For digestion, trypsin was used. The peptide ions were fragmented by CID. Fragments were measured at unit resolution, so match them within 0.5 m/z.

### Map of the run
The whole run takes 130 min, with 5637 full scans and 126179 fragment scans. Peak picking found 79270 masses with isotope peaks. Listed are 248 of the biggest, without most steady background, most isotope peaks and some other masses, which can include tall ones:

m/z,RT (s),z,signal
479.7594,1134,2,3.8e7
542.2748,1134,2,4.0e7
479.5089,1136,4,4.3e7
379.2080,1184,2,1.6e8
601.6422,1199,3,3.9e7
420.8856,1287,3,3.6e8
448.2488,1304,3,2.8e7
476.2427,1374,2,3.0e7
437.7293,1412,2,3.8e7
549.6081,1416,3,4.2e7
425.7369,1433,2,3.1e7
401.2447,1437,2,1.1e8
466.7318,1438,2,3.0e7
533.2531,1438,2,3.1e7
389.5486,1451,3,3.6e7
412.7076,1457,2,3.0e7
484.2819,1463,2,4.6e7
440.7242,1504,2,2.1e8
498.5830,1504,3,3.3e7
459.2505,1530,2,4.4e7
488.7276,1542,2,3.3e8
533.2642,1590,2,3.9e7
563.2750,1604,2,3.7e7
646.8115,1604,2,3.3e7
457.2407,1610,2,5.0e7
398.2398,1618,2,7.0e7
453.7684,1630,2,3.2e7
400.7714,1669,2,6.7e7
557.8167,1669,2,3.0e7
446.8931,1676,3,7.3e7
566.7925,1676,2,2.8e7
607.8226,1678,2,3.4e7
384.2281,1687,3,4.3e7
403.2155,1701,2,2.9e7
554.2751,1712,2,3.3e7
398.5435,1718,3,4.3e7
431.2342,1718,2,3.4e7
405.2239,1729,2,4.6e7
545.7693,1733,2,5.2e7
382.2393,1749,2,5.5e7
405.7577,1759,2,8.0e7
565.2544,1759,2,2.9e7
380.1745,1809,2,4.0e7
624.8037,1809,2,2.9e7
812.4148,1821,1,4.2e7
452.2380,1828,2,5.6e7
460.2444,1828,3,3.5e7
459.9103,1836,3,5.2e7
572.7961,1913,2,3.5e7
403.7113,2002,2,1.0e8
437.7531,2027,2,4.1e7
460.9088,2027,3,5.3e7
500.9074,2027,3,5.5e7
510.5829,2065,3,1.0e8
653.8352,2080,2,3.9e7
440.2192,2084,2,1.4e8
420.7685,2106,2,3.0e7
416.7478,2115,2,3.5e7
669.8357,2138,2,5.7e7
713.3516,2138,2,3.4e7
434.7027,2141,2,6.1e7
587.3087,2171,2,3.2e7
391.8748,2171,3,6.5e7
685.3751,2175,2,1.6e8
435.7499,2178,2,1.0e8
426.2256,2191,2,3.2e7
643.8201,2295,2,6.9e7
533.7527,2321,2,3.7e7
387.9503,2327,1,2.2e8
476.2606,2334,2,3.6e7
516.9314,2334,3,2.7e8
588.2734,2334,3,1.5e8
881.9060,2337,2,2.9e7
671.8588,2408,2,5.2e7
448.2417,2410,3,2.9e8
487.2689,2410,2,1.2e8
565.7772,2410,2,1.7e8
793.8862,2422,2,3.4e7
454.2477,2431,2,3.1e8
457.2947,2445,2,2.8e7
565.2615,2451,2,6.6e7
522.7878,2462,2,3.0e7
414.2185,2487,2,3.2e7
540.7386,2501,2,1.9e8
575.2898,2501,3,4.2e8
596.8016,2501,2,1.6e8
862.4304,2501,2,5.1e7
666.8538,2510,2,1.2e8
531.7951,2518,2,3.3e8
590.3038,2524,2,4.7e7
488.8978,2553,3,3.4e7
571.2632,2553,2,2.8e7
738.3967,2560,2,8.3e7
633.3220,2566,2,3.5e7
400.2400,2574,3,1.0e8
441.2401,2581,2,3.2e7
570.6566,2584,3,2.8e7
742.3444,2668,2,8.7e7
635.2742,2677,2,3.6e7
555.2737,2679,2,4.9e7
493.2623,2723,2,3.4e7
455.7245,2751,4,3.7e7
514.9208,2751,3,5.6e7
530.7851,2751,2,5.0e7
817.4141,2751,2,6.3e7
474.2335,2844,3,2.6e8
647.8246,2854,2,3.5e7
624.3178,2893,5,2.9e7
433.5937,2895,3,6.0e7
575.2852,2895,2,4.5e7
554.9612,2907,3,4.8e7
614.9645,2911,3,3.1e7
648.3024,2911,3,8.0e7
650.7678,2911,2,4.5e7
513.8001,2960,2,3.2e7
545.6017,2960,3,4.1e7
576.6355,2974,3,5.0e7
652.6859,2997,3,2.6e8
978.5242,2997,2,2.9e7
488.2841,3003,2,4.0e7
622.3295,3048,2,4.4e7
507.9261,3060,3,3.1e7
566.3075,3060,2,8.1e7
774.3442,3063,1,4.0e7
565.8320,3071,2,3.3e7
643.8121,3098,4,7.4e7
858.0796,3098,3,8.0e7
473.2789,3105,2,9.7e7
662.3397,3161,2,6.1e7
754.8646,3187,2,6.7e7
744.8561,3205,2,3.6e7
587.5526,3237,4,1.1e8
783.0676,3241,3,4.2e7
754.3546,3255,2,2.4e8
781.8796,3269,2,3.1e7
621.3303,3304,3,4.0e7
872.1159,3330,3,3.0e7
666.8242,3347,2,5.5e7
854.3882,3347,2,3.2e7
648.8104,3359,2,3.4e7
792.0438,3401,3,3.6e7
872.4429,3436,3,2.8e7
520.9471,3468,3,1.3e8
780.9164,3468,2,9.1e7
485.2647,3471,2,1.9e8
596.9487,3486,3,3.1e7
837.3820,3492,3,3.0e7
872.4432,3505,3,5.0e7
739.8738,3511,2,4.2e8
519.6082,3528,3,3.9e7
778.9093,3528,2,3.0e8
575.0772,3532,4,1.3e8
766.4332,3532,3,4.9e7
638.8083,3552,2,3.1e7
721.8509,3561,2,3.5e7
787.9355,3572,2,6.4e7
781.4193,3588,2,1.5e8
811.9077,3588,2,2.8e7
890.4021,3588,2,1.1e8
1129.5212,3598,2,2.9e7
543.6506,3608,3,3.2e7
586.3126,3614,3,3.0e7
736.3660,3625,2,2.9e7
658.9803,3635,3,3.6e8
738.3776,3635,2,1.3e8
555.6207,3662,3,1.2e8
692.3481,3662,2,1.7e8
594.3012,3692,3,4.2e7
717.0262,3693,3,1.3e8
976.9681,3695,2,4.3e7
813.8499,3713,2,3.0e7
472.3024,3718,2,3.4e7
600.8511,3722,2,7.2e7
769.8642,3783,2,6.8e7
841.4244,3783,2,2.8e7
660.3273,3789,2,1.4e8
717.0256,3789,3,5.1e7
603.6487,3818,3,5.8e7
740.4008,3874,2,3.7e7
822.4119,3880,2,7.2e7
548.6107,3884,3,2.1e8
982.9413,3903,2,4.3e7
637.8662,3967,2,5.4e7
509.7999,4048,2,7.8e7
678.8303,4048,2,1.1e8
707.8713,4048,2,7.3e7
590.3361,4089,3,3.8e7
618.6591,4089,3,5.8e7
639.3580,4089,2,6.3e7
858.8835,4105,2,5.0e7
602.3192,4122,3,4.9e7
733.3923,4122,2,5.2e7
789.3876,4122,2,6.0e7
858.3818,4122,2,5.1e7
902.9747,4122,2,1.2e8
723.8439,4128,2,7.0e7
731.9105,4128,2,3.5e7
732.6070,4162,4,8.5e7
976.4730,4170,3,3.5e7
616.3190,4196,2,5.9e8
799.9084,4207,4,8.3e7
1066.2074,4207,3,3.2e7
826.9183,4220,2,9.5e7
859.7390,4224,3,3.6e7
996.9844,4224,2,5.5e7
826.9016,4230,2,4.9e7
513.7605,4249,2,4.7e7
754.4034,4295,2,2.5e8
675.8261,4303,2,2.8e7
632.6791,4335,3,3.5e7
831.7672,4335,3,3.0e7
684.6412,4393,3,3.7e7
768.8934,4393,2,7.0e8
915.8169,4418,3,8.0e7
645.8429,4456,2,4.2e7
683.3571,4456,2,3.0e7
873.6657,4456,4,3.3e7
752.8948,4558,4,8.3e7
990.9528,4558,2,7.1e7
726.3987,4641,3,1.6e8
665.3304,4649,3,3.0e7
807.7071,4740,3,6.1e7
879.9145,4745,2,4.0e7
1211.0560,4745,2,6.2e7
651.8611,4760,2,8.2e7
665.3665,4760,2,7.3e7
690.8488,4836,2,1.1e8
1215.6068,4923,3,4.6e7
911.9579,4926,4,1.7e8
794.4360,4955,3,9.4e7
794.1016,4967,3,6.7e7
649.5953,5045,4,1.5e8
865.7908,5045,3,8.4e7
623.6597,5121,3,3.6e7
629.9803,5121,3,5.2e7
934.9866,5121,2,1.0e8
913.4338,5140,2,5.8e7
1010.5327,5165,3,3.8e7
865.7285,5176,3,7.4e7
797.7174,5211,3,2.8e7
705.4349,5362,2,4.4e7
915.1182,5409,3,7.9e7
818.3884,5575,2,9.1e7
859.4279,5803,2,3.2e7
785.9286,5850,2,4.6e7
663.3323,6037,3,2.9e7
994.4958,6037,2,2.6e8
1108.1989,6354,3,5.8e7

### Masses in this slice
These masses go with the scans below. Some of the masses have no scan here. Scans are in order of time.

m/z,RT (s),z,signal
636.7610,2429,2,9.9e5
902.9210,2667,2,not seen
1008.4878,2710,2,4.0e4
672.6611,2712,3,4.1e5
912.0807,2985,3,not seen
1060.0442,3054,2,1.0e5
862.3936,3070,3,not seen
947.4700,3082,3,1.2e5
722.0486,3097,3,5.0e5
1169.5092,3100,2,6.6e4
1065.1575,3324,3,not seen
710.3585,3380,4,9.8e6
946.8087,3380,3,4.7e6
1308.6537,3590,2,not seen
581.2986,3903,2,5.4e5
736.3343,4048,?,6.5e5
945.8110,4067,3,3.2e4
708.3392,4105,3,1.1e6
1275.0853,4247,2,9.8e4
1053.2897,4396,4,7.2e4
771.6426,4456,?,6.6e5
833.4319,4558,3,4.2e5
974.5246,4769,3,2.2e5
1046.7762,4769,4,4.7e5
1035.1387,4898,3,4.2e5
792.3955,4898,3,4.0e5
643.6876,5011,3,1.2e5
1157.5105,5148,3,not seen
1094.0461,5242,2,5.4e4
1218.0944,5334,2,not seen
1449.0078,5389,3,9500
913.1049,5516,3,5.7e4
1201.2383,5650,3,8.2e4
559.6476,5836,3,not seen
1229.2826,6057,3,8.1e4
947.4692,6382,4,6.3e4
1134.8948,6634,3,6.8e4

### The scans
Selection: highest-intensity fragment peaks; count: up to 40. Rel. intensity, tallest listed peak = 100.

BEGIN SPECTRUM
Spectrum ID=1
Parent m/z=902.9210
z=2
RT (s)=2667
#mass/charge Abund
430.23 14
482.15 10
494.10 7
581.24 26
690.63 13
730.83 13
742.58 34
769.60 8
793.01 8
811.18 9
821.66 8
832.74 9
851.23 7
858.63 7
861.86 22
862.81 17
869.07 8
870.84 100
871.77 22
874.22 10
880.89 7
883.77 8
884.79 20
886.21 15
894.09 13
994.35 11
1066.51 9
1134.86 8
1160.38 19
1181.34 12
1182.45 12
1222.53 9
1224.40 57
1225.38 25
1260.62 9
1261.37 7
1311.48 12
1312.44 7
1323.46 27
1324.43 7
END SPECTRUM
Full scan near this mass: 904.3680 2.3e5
Matched peaks:
y4	494.10
y8	994.35
y10 +TE	1224.40
y11 +V	1323.46
y12 2+ +H	730.83
b5	482.15
b6 +V	581.24
b8 +TE	811.18
b11 +EEI	1182.45
b12 +E	1311.48
p-H2O 2+	894.09
y10 13C	1225.38
b12 13C	1312.44
y11 13C	1324.43
Likeliest peptide: ASGEHVTEEEIESLM(+15.99)K (confidence 0.90)

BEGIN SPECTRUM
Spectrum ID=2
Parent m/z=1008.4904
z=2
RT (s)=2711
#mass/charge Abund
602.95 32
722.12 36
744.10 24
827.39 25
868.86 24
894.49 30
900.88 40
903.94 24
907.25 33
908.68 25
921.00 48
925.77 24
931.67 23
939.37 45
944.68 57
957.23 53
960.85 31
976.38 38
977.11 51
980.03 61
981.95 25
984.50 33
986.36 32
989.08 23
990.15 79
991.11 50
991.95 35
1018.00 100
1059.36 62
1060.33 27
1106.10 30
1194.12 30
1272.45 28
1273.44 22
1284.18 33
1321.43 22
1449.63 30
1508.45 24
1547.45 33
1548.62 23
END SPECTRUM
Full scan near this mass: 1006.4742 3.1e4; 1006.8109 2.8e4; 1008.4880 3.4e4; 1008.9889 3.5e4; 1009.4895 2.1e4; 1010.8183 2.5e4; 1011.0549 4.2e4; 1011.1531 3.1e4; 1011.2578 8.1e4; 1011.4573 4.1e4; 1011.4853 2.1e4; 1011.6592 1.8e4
Matched peaks:
y9	1059.36
y11 +NV	1272.45
y14 +STS	1547.45
b7	744.10
b9 +NV	957.23
b13	1449.63
y9 13C	1060.33
y11 13C	1273.44
y14 13C	1548.62
Likeliest peptide: ESHDSTSNVYTVELHIGK (confidence 0.90)

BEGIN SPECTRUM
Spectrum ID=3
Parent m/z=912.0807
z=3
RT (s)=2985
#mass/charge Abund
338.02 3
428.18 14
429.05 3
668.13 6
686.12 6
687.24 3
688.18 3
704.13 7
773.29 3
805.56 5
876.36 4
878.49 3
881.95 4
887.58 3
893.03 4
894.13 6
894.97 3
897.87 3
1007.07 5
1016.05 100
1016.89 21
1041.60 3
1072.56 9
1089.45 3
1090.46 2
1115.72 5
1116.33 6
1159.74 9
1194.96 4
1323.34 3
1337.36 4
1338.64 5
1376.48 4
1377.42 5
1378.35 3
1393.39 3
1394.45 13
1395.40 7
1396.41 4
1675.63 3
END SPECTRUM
Matched peaks:
y21 2+	1016.05
y23 2+ +SL	1116.33
y24 2+ +S	1159.74
b7	704.13
y22 2+ or y11-H2O	1072.56
Likeliest peptide: SEEASSLPN(+0.98)GDVAGEAEGAAEGTEKAEK (confidence 0.25) or something else (confidence 0.75)

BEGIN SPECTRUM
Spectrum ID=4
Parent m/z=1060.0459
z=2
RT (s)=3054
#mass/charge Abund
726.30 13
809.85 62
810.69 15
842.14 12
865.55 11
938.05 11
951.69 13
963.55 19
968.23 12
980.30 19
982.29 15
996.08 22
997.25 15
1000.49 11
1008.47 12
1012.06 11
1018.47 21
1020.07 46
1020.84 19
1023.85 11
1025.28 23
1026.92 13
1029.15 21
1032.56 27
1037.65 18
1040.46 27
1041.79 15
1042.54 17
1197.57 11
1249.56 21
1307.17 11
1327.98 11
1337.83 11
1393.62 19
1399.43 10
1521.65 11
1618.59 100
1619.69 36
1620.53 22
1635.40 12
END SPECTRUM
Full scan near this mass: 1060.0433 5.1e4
Matched peaks:
y11	1249.56
y13 +SG	1393.62
y15 +GA	1521.65
y16 +P	1618.59
y16 2+	809.85
b8	726.30
y16 13C	1619.69
Likeliest peptide: NVSSLPGASGPSDLHPYPVPK (confidence 0.90)

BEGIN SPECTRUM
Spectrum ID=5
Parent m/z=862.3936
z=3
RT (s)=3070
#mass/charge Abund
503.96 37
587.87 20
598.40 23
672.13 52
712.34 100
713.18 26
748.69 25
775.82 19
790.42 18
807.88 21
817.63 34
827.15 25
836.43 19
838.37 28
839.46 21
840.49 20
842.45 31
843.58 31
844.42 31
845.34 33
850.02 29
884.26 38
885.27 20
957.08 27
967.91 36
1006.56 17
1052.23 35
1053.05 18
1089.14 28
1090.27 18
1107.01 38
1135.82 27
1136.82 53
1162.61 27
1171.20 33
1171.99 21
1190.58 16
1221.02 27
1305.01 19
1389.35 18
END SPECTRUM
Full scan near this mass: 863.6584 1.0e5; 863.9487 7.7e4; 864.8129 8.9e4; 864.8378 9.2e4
Matched peaks:
y8	1089.14
y9 +T	1190.58
y11 +AQ	1389.35
y16 2+	957.08
b6	672.13
b8 +PD	884.26
b11 2+ +SHS	598.40
b14 2+ +AQT	748.69
b17 2+ +FYE	967.91
b20 2+ +NYE	1171.20
b8 13C	885.27
y8 13C	1090.27
Likeliest peptide: TRDDALPDSHSAQTFYENYEPK with an M+1 precursor (confidence 0.50) or something else (confidence 0.50)

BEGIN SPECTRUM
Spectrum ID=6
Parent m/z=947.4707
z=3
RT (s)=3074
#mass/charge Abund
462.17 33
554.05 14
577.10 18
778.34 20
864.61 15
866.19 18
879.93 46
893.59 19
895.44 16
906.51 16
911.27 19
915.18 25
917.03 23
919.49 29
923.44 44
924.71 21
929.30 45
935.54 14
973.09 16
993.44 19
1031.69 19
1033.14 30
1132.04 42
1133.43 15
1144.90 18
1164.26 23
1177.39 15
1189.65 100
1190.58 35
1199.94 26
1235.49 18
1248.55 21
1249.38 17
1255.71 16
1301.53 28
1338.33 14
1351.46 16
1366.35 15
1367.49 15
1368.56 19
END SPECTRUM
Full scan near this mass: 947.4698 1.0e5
Matched peaks:
y4	462.17
y5 +N(+0.98)	577.10
y8 +DKV	919.49
y10 +EE	1177.39
y11 +A	1248.55
y16 2+	917.03
y18 2+ +QT	1031.69
y20 2+ +HQ	1164.26
y21 2+ +A	1199.94
y24 3+ +LQE	923.44
b7	778.34
b8 +Q	906.51
b11 +TLD	1235.49
b20 2+	1132.04
b21 2+ +N(+0.98)	1189.65
y11 13C	1249.38
Likeliest peptide: ALQEAHQQTLDDLQAEEDKVN(+0.98)TLTK with an M+1 precursor (confidence 0.75) or something else (confidence 0.25)

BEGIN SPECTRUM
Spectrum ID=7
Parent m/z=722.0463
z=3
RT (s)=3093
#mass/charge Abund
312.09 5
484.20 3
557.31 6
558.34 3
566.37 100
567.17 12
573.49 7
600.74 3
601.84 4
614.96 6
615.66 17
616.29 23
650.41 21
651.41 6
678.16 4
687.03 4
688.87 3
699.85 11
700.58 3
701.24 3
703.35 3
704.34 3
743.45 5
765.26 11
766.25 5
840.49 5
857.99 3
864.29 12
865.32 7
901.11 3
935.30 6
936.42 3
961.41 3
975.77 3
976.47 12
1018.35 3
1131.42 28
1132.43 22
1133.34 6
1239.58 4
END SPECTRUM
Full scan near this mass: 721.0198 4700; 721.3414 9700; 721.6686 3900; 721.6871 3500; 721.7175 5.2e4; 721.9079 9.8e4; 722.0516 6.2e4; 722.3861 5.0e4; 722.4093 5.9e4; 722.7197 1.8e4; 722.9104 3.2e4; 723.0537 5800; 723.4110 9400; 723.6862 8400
Matched peaks:
y6	678.16
y7 +S	765.26
y8 +V	864.29
y9 +A	935.30
y11 2+ +PL	573.49
y12 2+ +G	601.84
y17 2+	840.49
y19 2+ +DR	976.47
b4	484.20
b9	961.41
b10 +G	1018.35
b12 2+ +PL	614.96
b13 2+ +A	650.41
b14 2+ +V	699.85
b15 2+ +S	743.45
b18 2+ +DVT	901.11
y7 13C	766.25
y8 13C	865.32
y9 13C	936.42
Likeliest peptide: VLDRPGPPEGPLAVSDVTSEK with an M+1 precursor (confidence 0.90)

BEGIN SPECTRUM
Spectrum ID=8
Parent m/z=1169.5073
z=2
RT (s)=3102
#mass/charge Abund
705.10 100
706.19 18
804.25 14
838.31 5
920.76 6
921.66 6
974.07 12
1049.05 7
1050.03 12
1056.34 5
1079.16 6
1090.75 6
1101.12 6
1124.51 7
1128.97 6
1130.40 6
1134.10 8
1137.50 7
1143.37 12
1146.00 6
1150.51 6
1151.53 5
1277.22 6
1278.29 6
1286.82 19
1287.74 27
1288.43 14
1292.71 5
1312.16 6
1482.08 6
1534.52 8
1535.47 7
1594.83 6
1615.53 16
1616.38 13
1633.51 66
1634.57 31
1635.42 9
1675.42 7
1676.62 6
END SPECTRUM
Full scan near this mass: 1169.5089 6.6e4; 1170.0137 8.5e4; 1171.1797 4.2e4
Matched peaks:
y6	705.10
y7 +V	804.25
y16	1675.42
y16 2+	838.31
b12	1277.22
b15 +SAV	1534.52
b16 +V	1633.51
b16-H2O	1615.53
y9 or y19 2+	974.07
y6 13C	706.19
b15 13C	1535.47
b16-H2O 13C	1616.38
b16 13C	1634.57
y16 13C	1676.62
Likeliest peptide: YDISPSPESEGDSAVVPGC(+57.02)ESR (confidence 0.60) or something else (confidence 0.40)

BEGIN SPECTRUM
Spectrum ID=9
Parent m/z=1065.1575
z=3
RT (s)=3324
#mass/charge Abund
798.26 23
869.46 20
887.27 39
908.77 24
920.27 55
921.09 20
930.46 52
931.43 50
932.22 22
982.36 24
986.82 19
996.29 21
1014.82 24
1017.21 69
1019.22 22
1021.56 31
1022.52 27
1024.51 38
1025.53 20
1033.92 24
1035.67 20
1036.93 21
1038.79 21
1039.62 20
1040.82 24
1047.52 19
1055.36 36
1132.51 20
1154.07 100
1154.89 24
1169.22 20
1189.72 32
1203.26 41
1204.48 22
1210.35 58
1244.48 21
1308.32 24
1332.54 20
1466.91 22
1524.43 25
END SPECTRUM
Matched peaks:
y9	930.46
y10 +S	1017.21
y12 +GE	1203.26
y19 2+	1021.56
y22 2+ +PAP	1154.07
y23 2+ +A	1189.72
b8	887.27
b10 +PA	1055.36
b18 2+	996.29
b19 2+ +G	1024.51
b21 2+ +ES	1132.51
b28 2+	1466.91
b7-H2O	798.26
b18-H2O 2+	986.82
Likeliest peptide: KEENEVSAPAPPPEEWSLGESPAGGEEQDK (confidence 0.90)

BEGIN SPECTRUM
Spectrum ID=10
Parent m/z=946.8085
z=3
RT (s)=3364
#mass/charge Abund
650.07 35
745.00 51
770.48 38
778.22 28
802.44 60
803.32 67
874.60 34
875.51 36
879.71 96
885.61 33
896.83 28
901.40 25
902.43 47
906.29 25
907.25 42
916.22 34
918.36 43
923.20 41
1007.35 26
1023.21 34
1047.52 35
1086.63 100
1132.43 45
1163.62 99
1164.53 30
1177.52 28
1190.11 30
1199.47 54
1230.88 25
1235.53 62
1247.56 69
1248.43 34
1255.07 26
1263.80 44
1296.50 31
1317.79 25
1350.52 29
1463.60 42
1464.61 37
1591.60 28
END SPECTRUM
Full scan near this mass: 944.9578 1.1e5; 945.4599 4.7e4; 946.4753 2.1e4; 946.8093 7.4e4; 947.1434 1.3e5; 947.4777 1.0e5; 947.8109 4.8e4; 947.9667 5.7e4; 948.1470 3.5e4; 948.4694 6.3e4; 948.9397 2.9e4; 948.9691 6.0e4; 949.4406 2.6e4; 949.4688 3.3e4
Matched peaks:
y7	803.32
y8 +D	918.36
y9 +E	1047.52
y11 +AE	1247.56
y13 2+ +LQ	745.00
y14 2+ +D	802.44
y16 2+ +LD	916.22
y20 2+	1163.62
y21 2+ +A	1199.47
y22 2+ +E	1263.80
y23 3+ +Q	885.61
y24 3+ +L	923.20
b6	650.07
b7 +Q	778.22
b8 +Q	906.29
b9 +T	1007.35
b11 +LD	1235.53
b12 +D	1350.52
b13 +L	1463.60
b14 +Q	1591.60
b16 2+ +AE	896.83
b20 2+	1132.43
b23 2+ +NTL	1296.50
y8-NH3	901.40
b22-H2O 2+ or b22-NH3 2+	1230.88
y22-NH3 2+ or y22-H2O 2+	1255.07
y11 13C	1248.43
b13 13C	1464.61
Likeliest peptide: ALQEAHQQTLDDLQAEEDKVNTLTK (confidence 0.99)

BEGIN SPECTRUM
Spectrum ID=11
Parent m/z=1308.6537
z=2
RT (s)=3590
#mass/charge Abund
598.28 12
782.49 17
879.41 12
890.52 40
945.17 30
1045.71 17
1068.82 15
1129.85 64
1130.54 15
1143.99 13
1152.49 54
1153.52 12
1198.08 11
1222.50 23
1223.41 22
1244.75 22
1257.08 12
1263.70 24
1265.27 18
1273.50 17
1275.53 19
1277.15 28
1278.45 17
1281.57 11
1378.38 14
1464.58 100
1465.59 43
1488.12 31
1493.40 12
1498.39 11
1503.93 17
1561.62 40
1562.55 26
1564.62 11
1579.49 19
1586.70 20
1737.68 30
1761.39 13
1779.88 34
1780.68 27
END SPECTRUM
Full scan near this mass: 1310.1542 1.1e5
Matched peaks:
y12	1278.45
y14 +GE	1464.58
y15 +D	1579.49
y17 +GT	1737.68
b6	598.28
b9 +PLA	879.41
b12 +GTD	1152.49
y15-H2O	1561.62
b12 13C	1153.52
y14 13C	1465.59
Likeliest peptide: VDKGVVPLAGTDGETTTQ(+0.98)GLDGLSER (confidence 0.40) or something else (confidence 0.60)

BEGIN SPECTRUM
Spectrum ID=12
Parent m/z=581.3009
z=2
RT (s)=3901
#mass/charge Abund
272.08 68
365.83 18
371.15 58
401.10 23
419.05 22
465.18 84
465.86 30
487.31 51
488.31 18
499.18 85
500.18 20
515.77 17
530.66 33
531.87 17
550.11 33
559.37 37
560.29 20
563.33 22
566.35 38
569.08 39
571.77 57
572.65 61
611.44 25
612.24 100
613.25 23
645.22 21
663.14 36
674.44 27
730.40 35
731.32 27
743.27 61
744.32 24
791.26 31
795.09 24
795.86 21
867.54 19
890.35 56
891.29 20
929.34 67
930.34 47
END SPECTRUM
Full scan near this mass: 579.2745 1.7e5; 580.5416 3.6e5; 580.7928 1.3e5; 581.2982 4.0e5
Matched peaks:
y2 +PR	272.08
y3 +V	371.15
y4 +Q	499.18
y5 +I	612.24
y6 +M	743.27
y7 +W	929.34
y7 2+	465.18
y8 2+ +T	515.77
b3 +MTW	419.05
b4 +M	550.11
b5 +I	663.14
b6 +Q	791.26
b7 +V	890.35
b3-H2O	401.10
b5-H2O	645.22
y4 13C	500.18
y5 13C	613.25
y6 13C	744.32
b7 13C	891.29
y7 13C	930.34
Likeliest peptide: MTWMIQVPR (confidence 0.99)

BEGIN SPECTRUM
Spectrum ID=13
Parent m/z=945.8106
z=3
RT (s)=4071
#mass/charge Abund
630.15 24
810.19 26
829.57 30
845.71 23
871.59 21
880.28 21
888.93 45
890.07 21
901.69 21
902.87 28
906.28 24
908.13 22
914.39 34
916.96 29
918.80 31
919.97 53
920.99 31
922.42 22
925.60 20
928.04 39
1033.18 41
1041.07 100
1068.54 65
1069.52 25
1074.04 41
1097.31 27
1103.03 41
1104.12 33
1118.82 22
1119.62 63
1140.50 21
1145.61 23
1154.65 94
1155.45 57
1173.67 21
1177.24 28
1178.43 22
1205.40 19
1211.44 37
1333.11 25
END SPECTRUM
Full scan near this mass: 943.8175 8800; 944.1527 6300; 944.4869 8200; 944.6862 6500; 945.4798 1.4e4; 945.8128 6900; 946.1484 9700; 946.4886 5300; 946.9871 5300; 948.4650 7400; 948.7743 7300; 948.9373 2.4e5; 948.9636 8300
Matched peaks:
y5	630.15
y17 2+	1033.18
y18 2+ +A	1068.54
y20 2+ +AT	1154.65
y21 2+ +L	1211.44
y23 2+ +EN	1333.11
y23 3+	888.93
b20 2+	1103.03
y20-H2O 2+	1145.61
Likeliest peptide: AVENLATAFTILHHPEFTPDQPTER with an M+1 precursor (confidence 0.80) or something else (confidence 0.20)

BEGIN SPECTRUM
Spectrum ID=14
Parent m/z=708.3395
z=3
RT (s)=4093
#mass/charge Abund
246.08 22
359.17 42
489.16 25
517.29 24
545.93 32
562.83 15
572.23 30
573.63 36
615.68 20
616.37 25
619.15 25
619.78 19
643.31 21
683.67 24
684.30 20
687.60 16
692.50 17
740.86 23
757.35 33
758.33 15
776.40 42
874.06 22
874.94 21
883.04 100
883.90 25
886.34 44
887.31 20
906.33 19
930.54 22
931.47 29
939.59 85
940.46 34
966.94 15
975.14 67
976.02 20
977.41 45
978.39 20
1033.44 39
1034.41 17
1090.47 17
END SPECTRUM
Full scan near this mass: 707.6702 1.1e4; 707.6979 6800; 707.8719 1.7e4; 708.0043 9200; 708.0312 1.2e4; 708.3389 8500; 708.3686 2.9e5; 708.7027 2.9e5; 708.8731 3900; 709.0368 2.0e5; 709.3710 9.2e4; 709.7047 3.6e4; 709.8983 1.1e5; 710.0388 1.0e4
Matched peaks:
y5	619.15
y9	1033.44
y9 2+	517.29
y10 2+ +L	573.63
b8	906.33
b9 +A	977.41
b9 2+	489.16
b10 +L	1090.47
b10 2+	545.93
b18 2+	975.14
b9 13C	978.39
y9 13C	1034.41
Likeliest peptide: ALQEAHQQALGDLQ(+0.98)AEEDR (confidence 0.50) or something else (confidence 0.50)

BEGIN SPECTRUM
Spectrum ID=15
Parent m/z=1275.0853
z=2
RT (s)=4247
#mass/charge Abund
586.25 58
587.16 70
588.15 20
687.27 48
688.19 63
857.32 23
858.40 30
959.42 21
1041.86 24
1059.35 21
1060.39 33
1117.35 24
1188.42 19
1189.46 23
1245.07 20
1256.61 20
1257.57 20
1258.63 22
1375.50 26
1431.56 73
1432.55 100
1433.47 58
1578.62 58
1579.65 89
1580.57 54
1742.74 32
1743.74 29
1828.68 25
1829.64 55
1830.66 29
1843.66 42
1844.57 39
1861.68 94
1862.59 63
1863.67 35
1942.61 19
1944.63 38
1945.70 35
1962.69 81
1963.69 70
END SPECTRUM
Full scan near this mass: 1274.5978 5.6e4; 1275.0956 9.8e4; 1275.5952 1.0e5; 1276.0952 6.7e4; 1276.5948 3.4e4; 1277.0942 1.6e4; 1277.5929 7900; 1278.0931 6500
Matched peaks:
y5	587.16
y6 +T	688.19
y8 +GL	858.40
y9 +T	959.42
y10 +T	1060.39
y11 +E	1189.46
y13 +VS	1375.50
y14 +G	1432.55
y15 +F	1579.65
y16 +Y	1742.74
y17 +S	1829.64
b9	1117.35
b17	1861.68
b18 +T	1962.69
b17-H2O	1843.66
b18-H2O	1944.63
y5 13C	588.15
y14 13C	1433.47
y15 13C	1580.57
y16 13C	1743.74
y17 13C	1830.66
b17-H2O 13C	1844.57
b17 13C	1862.59
b18-H2O 13C	1945.70
b18 13C	1963.69
Likeliest peptide: STEEC(+57.02)LSYFGVSETTGLTPDQ(+0.98)VK (confidence 0.90)

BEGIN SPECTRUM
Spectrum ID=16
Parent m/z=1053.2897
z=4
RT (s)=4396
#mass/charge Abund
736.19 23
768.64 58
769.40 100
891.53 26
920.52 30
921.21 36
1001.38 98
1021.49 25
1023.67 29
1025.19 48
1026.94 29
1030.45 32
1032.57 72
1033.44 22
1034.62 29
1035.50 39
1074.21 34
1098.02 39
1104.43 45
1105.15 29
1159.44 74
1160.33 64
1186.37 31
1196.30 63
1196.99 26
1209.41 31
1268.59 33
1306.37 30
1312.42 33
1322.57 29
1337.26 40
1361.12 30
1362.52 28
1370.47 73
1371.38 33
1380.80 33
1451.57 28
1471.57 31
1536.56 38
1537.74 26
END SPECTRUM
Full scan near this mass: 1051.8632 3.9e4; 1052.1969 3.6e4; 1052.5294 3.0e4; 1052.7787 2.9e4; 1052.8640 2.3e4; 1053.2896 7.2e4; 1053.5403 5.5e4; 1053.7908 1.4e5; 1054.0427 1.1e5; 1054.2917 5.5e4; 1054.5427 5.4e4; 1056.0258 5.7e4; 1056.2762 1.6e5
Matched peaks:
y11	1159.44
y14 +PSK	1471.57
y14 2+	736.19
y20 2+	1032.57
y21 2+ +M	1098.02
y23 2+ +PV	1196.30
y27 2+	1380.80
y29 3+ +LK	1001.38
y32 3+ +HGD	1104.43
y34 3+ +FV	1186.37
b10	1209.41
b11 +L	1322.57
b19 2+	1074.21
b25 2+	1370.47
b37 3+	1312.42
y20-H2O 2+	1023.67
b25-H2O 2+	1361.12
y11 13C	1160.33
Likeliest peptide: YMIDMFVHGDLKPGQSPVMPPPSLTPSKPALSTTALEEK (confidence 0.90)

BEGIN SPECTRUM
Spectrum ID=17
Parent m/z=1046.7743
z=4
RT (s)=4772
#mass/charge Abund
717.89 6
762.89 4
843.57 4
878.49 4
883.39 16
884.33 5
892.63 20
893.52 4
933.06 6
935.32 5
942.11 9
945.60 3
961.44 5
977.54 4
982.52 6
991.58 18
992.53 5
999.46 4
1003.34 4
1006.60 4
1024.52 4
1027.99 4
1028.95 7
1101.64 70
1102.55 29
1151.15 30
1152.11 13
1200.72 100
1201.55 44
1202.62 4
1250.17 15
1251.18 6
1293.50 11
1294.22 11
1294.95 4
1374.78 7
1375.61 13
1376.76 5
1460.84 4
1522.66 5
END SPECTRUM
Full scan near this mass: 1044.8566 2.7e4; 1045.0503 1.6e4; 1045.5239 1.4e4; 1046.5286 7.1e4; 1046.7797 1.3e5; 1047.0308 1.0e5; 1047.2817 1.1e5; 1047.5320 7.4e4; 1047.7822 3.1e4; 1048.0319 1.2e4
Matched peaks:
y20 2+	1101.64
y21 2+ +V	1151.15
y22 2+ +V	1200.72
y23 2+ +V	1250.17
y24 2+ +S	1293.50
y25 2+ +Y	1375.61
b13 2+	717.89
b16 2+ +YSV	892.63
b17 2+ +V	942.11
b18 2+ +V	991.58
Likeliest peptide: VILKEPDLQDLGIYSVVVPDADEDTSASHTLTEEELNK with an M+1 precursor (confidence 0.45) or VILKEPDLQDLGIYSVVVPDADEDTSASHTLTEEELN(+0.98)K (confidence 0.10) or something else (confidence 0.45)
A deamidated peptide is hard to tell from a heavier isotope of the unmodified one.

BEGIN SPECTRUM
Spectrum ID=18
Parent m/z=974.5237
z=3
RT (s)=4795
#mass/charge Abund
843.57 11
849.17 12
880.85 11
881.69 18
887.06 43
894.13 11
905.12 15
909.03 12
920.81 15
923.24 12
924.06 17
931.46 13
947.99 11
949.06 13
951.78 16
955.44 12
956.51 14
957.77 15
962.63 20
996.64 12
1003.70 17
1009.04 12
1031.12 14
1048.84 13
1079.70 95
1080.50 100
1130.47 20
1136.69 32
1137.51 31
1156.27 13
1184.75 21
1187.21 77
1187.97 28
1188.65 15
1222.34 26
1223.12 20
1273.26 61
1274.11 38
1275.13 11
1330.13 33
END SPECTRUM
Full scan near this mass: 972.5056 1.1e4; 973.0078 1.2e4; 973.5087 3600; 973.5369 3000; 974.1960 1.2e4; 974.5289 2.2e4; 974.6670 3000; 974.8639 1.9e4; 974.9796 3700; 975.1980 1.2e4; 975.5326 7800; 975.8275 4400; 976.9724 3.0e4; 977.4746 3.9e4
Matched peaks:
y8	881.69
y20 2+	1031.12
y21 2+ +P	1079.70
y22 2+ +N	1136.69
y23 2+ +T	1187.21
y25 2+ +TA	1273.26
y26 2+ +I	1330.13
y26 3+	887.06
b9	931.46
b18-H2O 2+	905.12
Likeliest peptide: YVITATNPAGSFVAYATVNVLDKPGPVR with an M+1 precursor (confidence 0.90)

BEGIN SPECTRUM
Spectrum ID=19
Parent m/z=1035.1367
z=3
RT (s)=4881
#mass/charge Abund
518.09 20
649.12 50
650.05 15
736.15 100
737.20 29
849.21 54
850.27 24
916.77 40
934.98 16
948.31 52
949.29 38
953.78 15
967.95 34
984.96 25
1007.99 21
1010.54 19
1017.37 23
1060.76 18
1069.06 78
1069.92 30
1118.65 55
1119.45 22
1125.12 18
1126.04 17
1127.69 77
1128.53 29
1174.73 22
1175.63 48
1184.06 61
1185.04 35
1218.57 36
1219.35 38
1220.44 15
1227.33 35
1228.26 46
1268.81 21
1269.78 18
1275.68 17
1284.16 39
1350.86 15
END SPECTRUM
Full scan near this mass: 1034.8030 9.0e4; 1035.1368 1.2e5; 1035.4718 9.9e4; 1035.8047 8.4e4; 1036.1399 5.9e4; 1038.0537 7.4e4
Matched peaks:
y4	518.09
y5 +M	649.12
y6 +S	736.15
y7 +L	849.21
y8 +V	948.31
y18 2+	1017.37
y20 2+ +SQ	1125.12
b17 2+	984.96
b20 2+ +SVV	1127.69
b21 2+ +L	1184.06
b22 2+ +S	1227.33
b24 2+ +MD	1350.86
y5 13C	650.05
y6 13C	737.20
y7 13C	850.27
y8 13C	949.29
Likeliest peptide: MFFDAELSQMQTHVSDTSVVLSMDNNR with an M+1 precursor (confidence 0.65) or MIYEAELSQ(+0.98)MQNQVSDTSVVLSMDNNR (confidence 0.05) or MIYEAELSQMQN(+0.98)QVSDTSVVLSMDNNR (confidence 0.05) or MIYEAELSQMQNQVSDTSVVLSMDNNR with an M+1 precursor (confidence 0.05) or something else (confidence 0.20)

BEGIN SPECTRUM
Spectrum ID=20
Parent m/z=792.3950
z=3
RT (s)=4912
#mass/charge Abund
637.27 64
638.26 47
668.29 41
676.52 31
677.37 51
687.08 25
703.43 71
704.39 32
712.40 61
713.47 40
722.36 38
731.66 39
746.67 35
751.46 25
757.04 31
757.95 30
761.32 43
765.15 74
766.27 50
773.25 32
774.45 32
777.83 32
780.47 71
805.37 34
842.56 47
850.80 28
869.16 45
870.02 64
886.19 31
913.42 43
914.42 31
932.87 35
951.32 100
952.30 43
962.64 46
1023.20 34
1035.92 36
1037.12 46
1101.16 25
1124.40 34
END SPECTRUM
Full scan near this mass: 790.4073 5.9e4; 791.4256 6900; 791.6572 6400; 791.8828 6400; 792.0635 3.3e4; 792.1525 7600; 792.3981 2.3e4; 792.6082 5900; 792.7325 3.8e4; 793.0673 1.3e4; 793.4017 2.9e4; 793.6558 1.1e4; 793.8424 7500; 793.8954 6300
Matched peaks:
y4	637.27
y5 +Q	765.15
y7 +SV	951.32
y12 2+	731.66
b8	913.42
b13 2+	712.40
b15 2+ +SV	805.37
b17 2+ +QW	962.64
b18 2+ +F	1035.92
b8 13C	914.42
y7 13C	952.30
Likeliest peptide: HLMALTMDPLQTASVQWFER with an M+1 precursor (confidence 0.40) or something else (confidence 0.60)

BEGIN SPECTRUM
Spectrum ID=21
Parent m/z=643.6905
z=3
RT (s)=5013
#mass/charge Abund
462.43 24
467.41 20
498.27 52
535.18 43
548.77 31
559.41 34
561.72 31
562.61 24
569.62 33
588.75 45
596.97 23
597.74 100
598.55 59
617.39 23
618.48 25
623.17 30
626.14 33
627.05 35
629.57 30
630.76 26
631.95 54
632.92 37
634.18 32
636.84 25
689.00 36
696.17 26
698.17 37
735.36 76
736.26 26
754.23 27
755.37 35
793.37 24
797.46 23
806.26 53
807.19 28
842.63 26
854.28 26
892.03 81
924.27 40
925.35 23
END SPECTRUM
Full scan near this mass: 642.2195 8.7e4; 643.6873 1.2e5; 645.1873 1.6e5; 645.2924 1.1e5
Matched peaks:
y5	535.18
y7 +SL	735.36
y8 +A	806.26
b8	754.23
b11 2+ +GIA	498.27
b13 2+ +QA	597.74
b15 2+ +SL	698.17
b16 2+ +D	755.37
b18 2+ +CA	842.63
b19 2+ +V	892.03
b7-H2O	623.17
b9-H2O	793.37
y12 2+ or b13-H2O 2+	588.75
y8 13C	807.19
Likeliest peptide: IGIASQALGIAQASLDCAVK (confidence 0.90)

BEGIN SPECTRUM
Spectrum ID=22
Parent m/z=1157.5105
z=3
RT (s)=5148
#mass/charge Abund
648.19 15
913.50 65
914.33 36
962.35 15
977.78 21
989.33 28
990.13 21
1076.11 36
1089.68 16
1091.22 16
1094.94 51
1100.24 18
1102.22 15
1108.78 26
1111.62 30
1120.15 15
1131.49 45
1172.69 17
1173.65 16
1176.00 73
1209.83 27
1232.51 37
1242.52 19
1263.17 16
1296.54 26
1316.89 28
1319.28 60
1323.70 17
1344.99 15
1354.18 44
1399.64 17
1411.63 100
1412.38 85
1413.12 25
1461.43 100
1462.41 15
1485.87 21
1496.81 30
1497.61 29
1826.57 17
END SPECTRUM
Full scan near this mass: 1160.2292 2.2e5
Matched peaks:
y16 2+	962.35
y18 2+ +NI	1076.11
y19 2+ +A	1111.62
y20 2+ +E	1176.00
y21 2+ +I	1232.51
y25 2+	1461.43
b6	648.19
b9-H2O	989.33
b27 2+ or y26 2+	1496.81
Likeliest peptide: ADYQAVDDEIEANIEEIDAN(+0.98)EEDIDDGFRR (confidence 0.45) or ADYQAVDDEIEANIEEIDANEEDIDDGFRR with an M+1 precursor (confidence 0.20) or ADYQAVDDEIEAN(+0.98)IEEIDANEEDIDDGFRR (confidence 0.10) or something else (confidence 0.25)

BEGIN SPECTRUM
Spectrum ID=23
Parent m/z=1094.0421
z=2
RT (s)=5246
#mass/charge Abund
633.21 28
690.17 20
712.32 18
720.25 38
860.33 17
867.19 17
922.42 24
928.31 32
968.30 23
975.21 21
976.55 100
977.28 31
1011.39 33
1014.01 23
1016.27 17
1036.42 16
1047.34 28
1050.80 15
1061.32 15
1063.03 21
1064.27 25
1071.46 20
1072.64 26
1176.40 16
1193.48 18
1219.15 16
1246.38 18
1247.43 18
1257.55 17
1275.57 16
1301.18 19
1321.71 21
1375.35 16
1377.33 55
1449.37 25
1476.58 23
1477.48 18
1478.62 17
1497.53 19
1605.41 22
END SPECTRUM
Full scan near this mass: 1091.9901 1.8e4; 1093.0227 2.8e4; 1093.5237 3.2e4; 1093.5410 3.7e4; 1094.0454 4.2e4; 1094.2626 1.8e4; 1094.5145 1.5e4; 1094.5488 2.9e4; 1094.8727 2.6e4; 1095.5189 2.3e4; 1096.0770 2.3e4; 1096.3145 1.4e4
Matched peaks:
y5	633.21
y6 +S	720.25
y7 +F	867.19
y8 +T	968.30
y11 +FDF	1377.33
y12 +V	1476.58
y13 +Q(+0.98)	1605.41
b9	1072.64
y12 13C	1477.48
Likeliest peptide: ILQNIQ(+0.98)VFDFTFSPEEMK (confidence 0.30) or ILQNIQVFDFTFSPEEMK with an M+1 precursor (confidence 0.25) or ILQN(+0.98)IQVFDFTFSPEEMK (confidence 0.10) or ILQ(+0.98)NIQVFDFTFSPEEMK (confidence 0.10) or something else (confidence 0.25)

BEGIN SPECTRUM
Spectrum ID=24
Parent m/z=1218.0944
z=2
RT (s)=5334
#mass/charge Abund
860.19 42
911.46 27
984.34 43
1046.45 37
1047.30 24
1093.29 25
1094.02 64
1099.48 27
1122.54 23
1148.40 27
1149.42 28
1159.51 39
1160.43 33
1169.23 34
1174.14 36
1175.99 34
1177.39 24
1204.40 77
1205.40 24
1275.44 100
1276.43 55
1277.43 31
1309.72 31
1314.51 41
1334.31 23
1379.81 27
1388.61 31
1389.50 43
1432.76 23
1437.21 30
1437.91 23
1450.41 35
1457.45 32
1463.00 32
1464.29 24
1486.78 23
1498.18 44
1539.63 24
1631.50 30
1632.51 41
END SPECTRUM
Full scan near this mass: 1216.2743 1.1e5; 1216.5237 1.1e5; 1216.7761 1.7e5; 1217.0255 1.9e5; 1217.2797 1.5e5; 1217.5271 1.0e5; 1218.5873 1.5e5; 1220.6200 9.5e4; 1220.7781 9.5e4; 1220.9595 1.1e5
Matched peaks:
y8	984.34
y10 +GY	1204.40
y11 +A	1275.44
y12 +L	1388.61
y14 +GW	1631.50
b9	860.19
b10 +W	1046.45
b11 +L	1159.51
b10 13C	1047.30
b11 13C	1160.43
y10 13C	1205.40
y11 13C	1276.43
Likeliest peptide: GALVLGYEGWLAGYQMNFETSK with an M+1 precursor (confidence 0.45) or GALVLGYEGWLAGYQM(+15.99)NFETAK with an M+1 precursor (confidence 0.05) or something else (confidence 0.50)

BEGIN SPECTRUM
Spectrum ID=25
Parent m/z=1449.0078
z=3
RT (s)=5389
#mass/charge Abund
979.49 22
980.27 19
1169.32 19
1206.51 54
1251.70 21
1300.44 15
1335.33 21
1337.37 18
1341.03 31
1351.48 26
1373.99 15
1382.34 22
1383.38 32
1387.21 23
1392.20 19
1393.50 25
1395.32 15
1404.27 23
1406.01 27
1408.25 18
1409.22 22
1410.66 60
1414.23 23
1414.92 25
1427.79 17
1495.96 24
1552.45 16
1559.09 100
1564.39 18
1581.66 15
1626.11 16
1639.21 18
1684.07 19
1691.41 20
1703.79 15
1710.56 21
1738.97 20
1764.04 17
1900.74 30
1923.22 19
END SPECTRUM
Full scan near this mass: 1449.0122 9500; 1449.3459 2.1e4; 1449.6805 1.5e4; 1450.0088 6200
Matched peaks:
y9	979.49
y11 +NL	1206.51
y14 +EFV	1581.66
b25 2+	1382.34
y22 2+ or b23-H2O 2+	1251.70
Likeliest peptide: TASIKPEVALLDTQDMENMSDDDGWEFVNLGDQQSFGIK with an M+1 precursor (confidence 0.40) or something else (confidence 0.60)

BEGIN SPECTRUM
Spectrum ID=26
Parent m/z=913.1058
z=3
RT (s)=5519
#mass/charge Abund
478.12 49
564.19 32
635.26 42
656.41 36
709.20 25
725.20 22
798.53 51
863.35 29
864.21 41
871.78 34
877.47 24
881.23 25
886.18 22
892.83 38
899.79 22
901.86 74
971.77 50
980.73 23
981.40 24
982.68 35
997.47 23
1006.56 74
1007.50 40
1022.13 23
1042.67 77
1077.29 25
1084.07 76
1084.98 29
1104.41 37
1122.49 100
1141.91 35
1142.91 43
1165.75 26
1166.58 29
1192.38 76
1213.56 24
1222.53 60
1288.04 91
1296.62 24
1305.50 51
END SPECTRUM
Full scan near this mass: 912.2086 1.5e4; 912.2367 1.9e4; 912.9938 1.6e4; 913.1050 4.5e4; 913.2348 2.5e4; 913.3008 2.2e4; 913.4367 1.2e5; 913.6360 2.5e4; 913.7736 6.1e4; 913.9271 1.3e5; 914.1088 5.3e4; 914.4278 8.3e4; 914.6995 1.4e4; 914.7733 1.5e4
Matched peaks:
y6	725.20
y11	1213.56
b16 2+	798.53
b19 2+ +MNT	971.77
b21 2+ +AA	1042.67
b22 2+ +C(+57.02)	1122.49
b24 2+ +SL	1222.53
b17 2+ or y25 3+	864.21
Likeliest peptide: FEALAAHDALVELSGAMNTAAC(+57.02)SLM(+15.99)K (confidence 0.80) or FEALAAHDALVELSGAM(+15.99)NTAAC(+57.02)SLMK (confidence 0.10)
Positional isomers that this scan does not fully resolve.

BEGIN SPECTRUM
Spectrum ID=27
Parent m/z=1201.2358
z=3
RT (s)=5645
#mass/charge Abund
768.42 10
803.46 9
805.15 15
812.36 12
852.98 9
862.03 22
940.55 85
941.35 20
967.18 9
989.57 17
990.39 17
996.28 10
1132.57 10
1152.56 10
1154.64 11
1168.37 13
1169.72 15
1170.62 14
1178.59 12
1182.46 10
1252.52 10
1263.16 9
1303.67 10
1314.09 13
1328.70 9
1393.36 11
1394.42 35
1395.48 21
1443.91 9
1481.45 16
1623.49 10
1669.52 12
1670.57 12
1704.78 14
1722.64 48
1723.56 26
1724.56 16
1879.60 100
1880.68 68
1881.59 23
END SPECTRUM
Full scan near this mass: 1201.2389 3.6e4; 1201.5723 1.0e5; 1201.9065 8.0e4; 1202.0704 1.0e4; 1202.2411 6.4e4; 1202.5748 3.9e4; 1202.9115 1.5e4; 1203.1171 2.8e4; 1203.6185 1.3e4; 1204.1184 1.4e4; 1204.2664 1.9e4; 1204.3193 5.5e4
Matched peaks:
y9	1168.37
y11 +PE	1394.42
y12 +S	1481.45
y14 +ST	1669.52
y16 +PI	1879.60
y16 2+	940.55
y17 2+ +V	990.39
y20 2+ +LTA	1132.57
y23 2+ +IND	1303.67
b8	996.28
b14	1623.49
b14 2+	812.36
b15 +V	1722.64
b15 2+	862.03
b17 2+ +PI	967.18
b15-H2O 2+	852.98
y11 13C	1395.48
y14 13C	1670.57
b15 13C	1723.56
y16 13C	1880.68
Likeliest peptide: EGREFDYVINDLTAVPISTSPEEDSTWDFLR (confidence 0.90)

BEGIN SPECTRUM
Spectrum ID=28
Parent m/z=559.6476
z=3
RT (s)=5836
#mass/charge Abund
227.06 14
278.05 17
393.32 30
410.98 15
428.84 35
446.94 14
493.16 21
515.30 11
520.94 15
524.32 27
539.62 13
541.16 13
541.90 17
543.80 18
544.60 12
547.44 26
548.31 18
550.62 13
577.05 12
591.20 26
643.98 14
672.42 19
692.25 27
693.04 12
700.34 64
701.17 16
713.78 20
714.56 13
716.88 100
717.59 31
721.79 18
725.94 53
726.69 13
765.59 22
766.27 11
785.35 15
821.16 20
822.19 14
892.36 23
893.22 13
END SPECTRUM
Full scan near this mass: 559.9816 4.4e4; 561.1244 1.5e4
Matched peaks:
y2 +MK	278.05
y5 +EAL	591.20
y6 +T	692.25
y7 +Q(+0.98)	821.16
y8 +A	892.36
y8 2+	446.94
y10 2+ +FL	577.05
y13 2+ +LAN	725.94
b2 +IL	227.06
b6	672.42
b7 +L	785.35
b7 2+	393.32
b8 2+ +A	428.84
b9 2+ +Q(+0.98)	493.16
b10 2+ +T	543.80
b12 2+ +EA	643.98
b13 2+ +L	700.34
b14 2+ +M	766.27
y13-H2O 2+	716.88
y8 13C	893.22
Likeliest peptide: ILLANFLAQ(+0.98)TEALMK (confidence 0.98)

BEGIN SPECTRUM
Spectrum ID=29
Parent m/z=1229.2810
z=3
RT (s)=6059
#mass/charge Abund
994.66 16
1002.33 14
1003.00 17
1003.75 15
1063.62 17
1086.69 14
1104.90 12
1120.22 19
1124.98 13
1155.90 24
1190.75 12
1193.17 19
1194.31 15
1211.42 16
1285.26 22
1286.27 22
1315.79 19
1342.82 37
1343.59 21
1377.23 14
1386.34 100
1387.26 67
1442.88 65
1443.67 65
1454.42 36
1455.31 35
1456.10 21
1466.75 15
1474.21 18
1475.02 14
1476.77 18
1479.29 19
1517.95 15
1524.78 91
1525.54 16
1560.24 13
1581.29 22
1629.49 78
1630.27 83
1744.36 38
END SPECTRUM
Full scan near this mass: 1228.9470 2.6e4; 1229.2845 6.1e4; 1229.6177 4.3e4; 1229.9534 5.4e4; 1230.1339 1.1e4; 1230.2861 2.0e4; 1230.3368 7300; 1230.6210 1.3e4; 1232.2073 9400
Matched peaks:
y20 2+	1120.22
y21 2+ +A	1155.90
y24 2+ +MGA	1285.26
y25 2+ +D	1342.82
y26 2+ +S	1386.34
y27 2+ +L	1442.88
y30 2+ +PIY	1629.49
y30 3+	1086.69
y31 3+ +N(+0.98)	1124.98
y32 2+ +D	1744.36
b9	1002.33
b20 2+	1003.75
b23 2+ +HEL	1193.17
y26-H2O 2+	1377.23
b20-H2O 2+	994.66
Likeliest peptide: VVDN(+0.98)PIYLSDMGAALTGAESHELQDVLEETNILK (confidence 0.35) or VVDNPIYLSDMGAALTGAESHELQDVLEETNILK with an M+1 precursor (confidence 0.15) or something else (confidence 0.50)

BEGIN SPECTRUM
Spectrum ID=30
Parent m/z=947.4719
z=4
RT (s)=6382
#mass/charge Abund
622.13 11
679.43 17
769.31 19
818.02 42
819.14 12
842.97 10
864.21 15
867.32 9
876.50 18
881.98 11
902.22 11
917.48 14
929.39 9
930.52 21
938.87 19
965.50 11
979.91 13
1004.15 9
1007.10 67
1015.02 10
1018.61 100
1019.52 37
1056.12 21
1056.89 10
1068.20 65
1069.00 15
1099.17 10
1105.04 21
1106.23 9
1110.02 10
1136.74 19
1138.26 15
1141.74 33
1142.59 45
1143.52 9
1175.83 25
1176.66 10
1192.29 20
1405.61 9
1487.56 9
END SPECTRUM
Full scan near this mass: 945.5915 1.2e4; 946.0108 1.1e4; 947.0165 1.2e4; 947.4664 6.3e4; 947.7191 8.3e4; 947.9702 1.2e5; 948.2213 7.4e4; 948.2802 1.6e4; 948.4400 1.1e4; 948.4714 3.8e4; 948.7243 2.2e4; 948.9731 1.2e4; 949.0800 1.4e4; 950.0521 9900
Matched peaks:
y7	902.22
y16 2+	938.87
y17 2+ +C(+57.02)	1018.61
y17 3+	679.43
y18 2+ +V	1068.20
y19 2+ +F	1141.74
y20 2+ +T	1192.29
y25 3+	1007.10
y27 3+ +FF	1105.04
y29 3+ +VL	1175.83
b6	769.31
b9 +YPL	1142.59
b9 13C	1143.52
Likeliest peptide: YVVLFFYPLDFTFVC(+57.02)PTEIIAFSDHAEDFRK (confidence 0.90)

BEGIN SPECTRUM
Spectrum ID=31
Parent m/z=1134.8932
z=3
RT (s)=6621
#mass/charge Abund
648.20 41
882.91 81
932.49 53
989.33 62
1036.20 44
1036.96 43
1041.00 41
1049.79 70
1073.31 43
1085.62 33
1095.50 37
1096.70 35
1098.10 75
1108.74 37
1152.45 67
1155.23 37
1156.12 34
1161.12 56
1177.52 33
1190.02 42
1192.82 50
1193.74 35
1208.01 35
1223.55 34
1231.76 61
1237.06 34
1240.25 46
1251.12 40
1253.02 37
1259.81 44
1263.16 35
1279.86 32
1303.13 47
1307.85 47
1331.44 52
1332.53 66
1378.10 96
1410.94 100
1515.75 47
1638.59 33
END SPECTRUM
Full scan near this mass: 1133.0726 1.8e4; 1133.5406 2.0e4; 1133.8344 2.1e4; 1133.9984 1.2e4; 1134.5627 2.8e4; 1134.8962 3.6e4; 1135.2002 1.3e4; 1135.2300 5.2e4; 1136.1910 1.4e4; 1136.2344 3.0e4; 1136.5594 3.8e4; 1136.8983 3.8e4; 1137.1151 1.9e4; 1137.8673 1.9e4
Matched peaks:
y5	648.20
y11	1331.44
y15 2+	882.91
y16 2+ +V	932.49
y17 2+ +L	989.33
y26 2+	1515.75
b19 2+	1036.20
b25 2+	1378.10
Likeliest peptide: GGEEPLPEGLFWLLVTGQM(+15.99)PTEEQVSWLSR with an M+1 precursor (confidence 0.35) or GGEEPLPEGLFWLLVTGQM(+15.99)PTEEQ(+0.98)VSWLSR (confidence 0.05) or something else (confidence 0.60)

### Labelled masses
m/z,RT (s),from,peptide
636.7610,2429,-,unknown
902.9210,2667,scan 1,ASGEHVTEEEIESLM(+15.99)K
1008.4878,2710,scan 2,ESHDSTSNVYTVELHIGK
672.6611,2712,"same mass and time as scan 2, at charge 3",ESHDSTSNVYTVELHIGK
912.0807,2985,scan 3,SEEASSLPN(+0.98)GDVAGEAEGAAEGTEKAEK (only a guess)
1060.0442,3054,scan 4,NVSSLPGASGPSDLHPYPVPK
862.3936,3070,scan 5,TRDDALPDSHSAQTFYENYEPK with an M+1 precursor (uncertain)
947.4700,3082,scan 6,ALQEAHQQTLDDLQAEEDKVN(+0.98)TLTK with an M+1 precursor (uncertain)
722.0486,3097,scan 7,VLDRPGPPEGPLAVSDVTSEK with an M+1 precursor
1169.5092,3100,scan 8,YDISPSPESEGDSAVVPGC(+57.02)ESR (uncertain)
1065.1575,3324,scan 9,KEENEVSAPAPPPEEWSLGESPAGGEEQDK
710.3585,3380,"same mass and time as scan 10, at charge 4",ALQEAHQQTLDDLQAEEDKVNTLTK
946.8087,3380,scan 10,ALQEAHQQTLDDLQAEEDKVNTLTK
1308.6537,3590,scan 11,VDKGVVPLAGTDGETTTQ(+0.98)GLDGLSER (only a guess)
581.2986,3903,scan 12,MTWMIQVPR
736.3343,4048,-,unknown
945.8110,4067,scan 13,AVENLATAFTILHHPEFTPDQPTER with an M+1 precursor (uncertain)
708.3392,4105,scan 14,ALQEAHQQALGDLQ(+0.98)AEEDR (uncertain)
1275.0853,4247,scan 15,STEEC(+57.02)LSYFGVSETTGLTPDQ(+0.98)VK
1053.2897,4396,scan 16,YMIDMFVHGDLKPGQSPVMPPPSLTPSKPALSTTALEEK
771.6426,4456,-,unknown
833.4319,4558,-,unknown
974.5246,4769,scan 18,YVITATNPAGSFVAYATVNVLDKPGPVR with an M+1 precursor
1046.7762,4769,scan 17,VILKEPDLQDLGIYSVVVPDADEDTSASHTLTEEELNK with an M+1 precursor (only a guess)
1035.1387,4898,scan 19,MFFDAELSQMQTHVSDTSVVLSMDNNR with an M+1 precursor (uncertain)
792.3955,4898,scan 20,HLMALTMDPLQTASVQWFER with an M+1 precursor (only a guess)
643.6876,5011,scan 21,IGIASQALGIAQASLDCAVK
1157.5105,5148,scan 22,ADYQAVDDEIEANIEEIDAN(+0.98)EEDIDDGFRR (only a guess)
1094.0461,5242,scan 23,ILQNIQ(+0.98)VFDFTFSPEEMK (only a guess)
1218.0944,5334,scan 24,GALVLGYEGWLAGYQMNFETSK with an M+1 precursor (only a guess)
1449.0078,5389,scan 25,TASIKPEVALLDTQDMENMSDDDGWEFVNLGDQQSFGIK with an M+1 precursor (only a guess)
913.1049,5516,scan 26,FEALAAHDALVELSGAMNTAAC(+57.02)SLM(+15.99)K (site uncertain)
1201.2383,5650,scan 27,EGREFDYVINDLTAVPISTSPEEDSTWDFLR
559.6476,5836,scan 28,ILLANFLAQ(+0.98)TEALMK
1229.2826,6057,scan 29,VVDN(+0.98)PIYLSDMGAALTGAESHELQDVLEETNILK (only a guess)
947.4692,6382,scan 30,YVVLFFYPLDFTFVC(+57.02)PTEIIAFSDHAEDFRK
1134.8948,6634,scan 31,GGEEPLPEGLFWLLVTGQM(+15.99)PTEEQVSWLSR with an M+1 precursor (only a guess)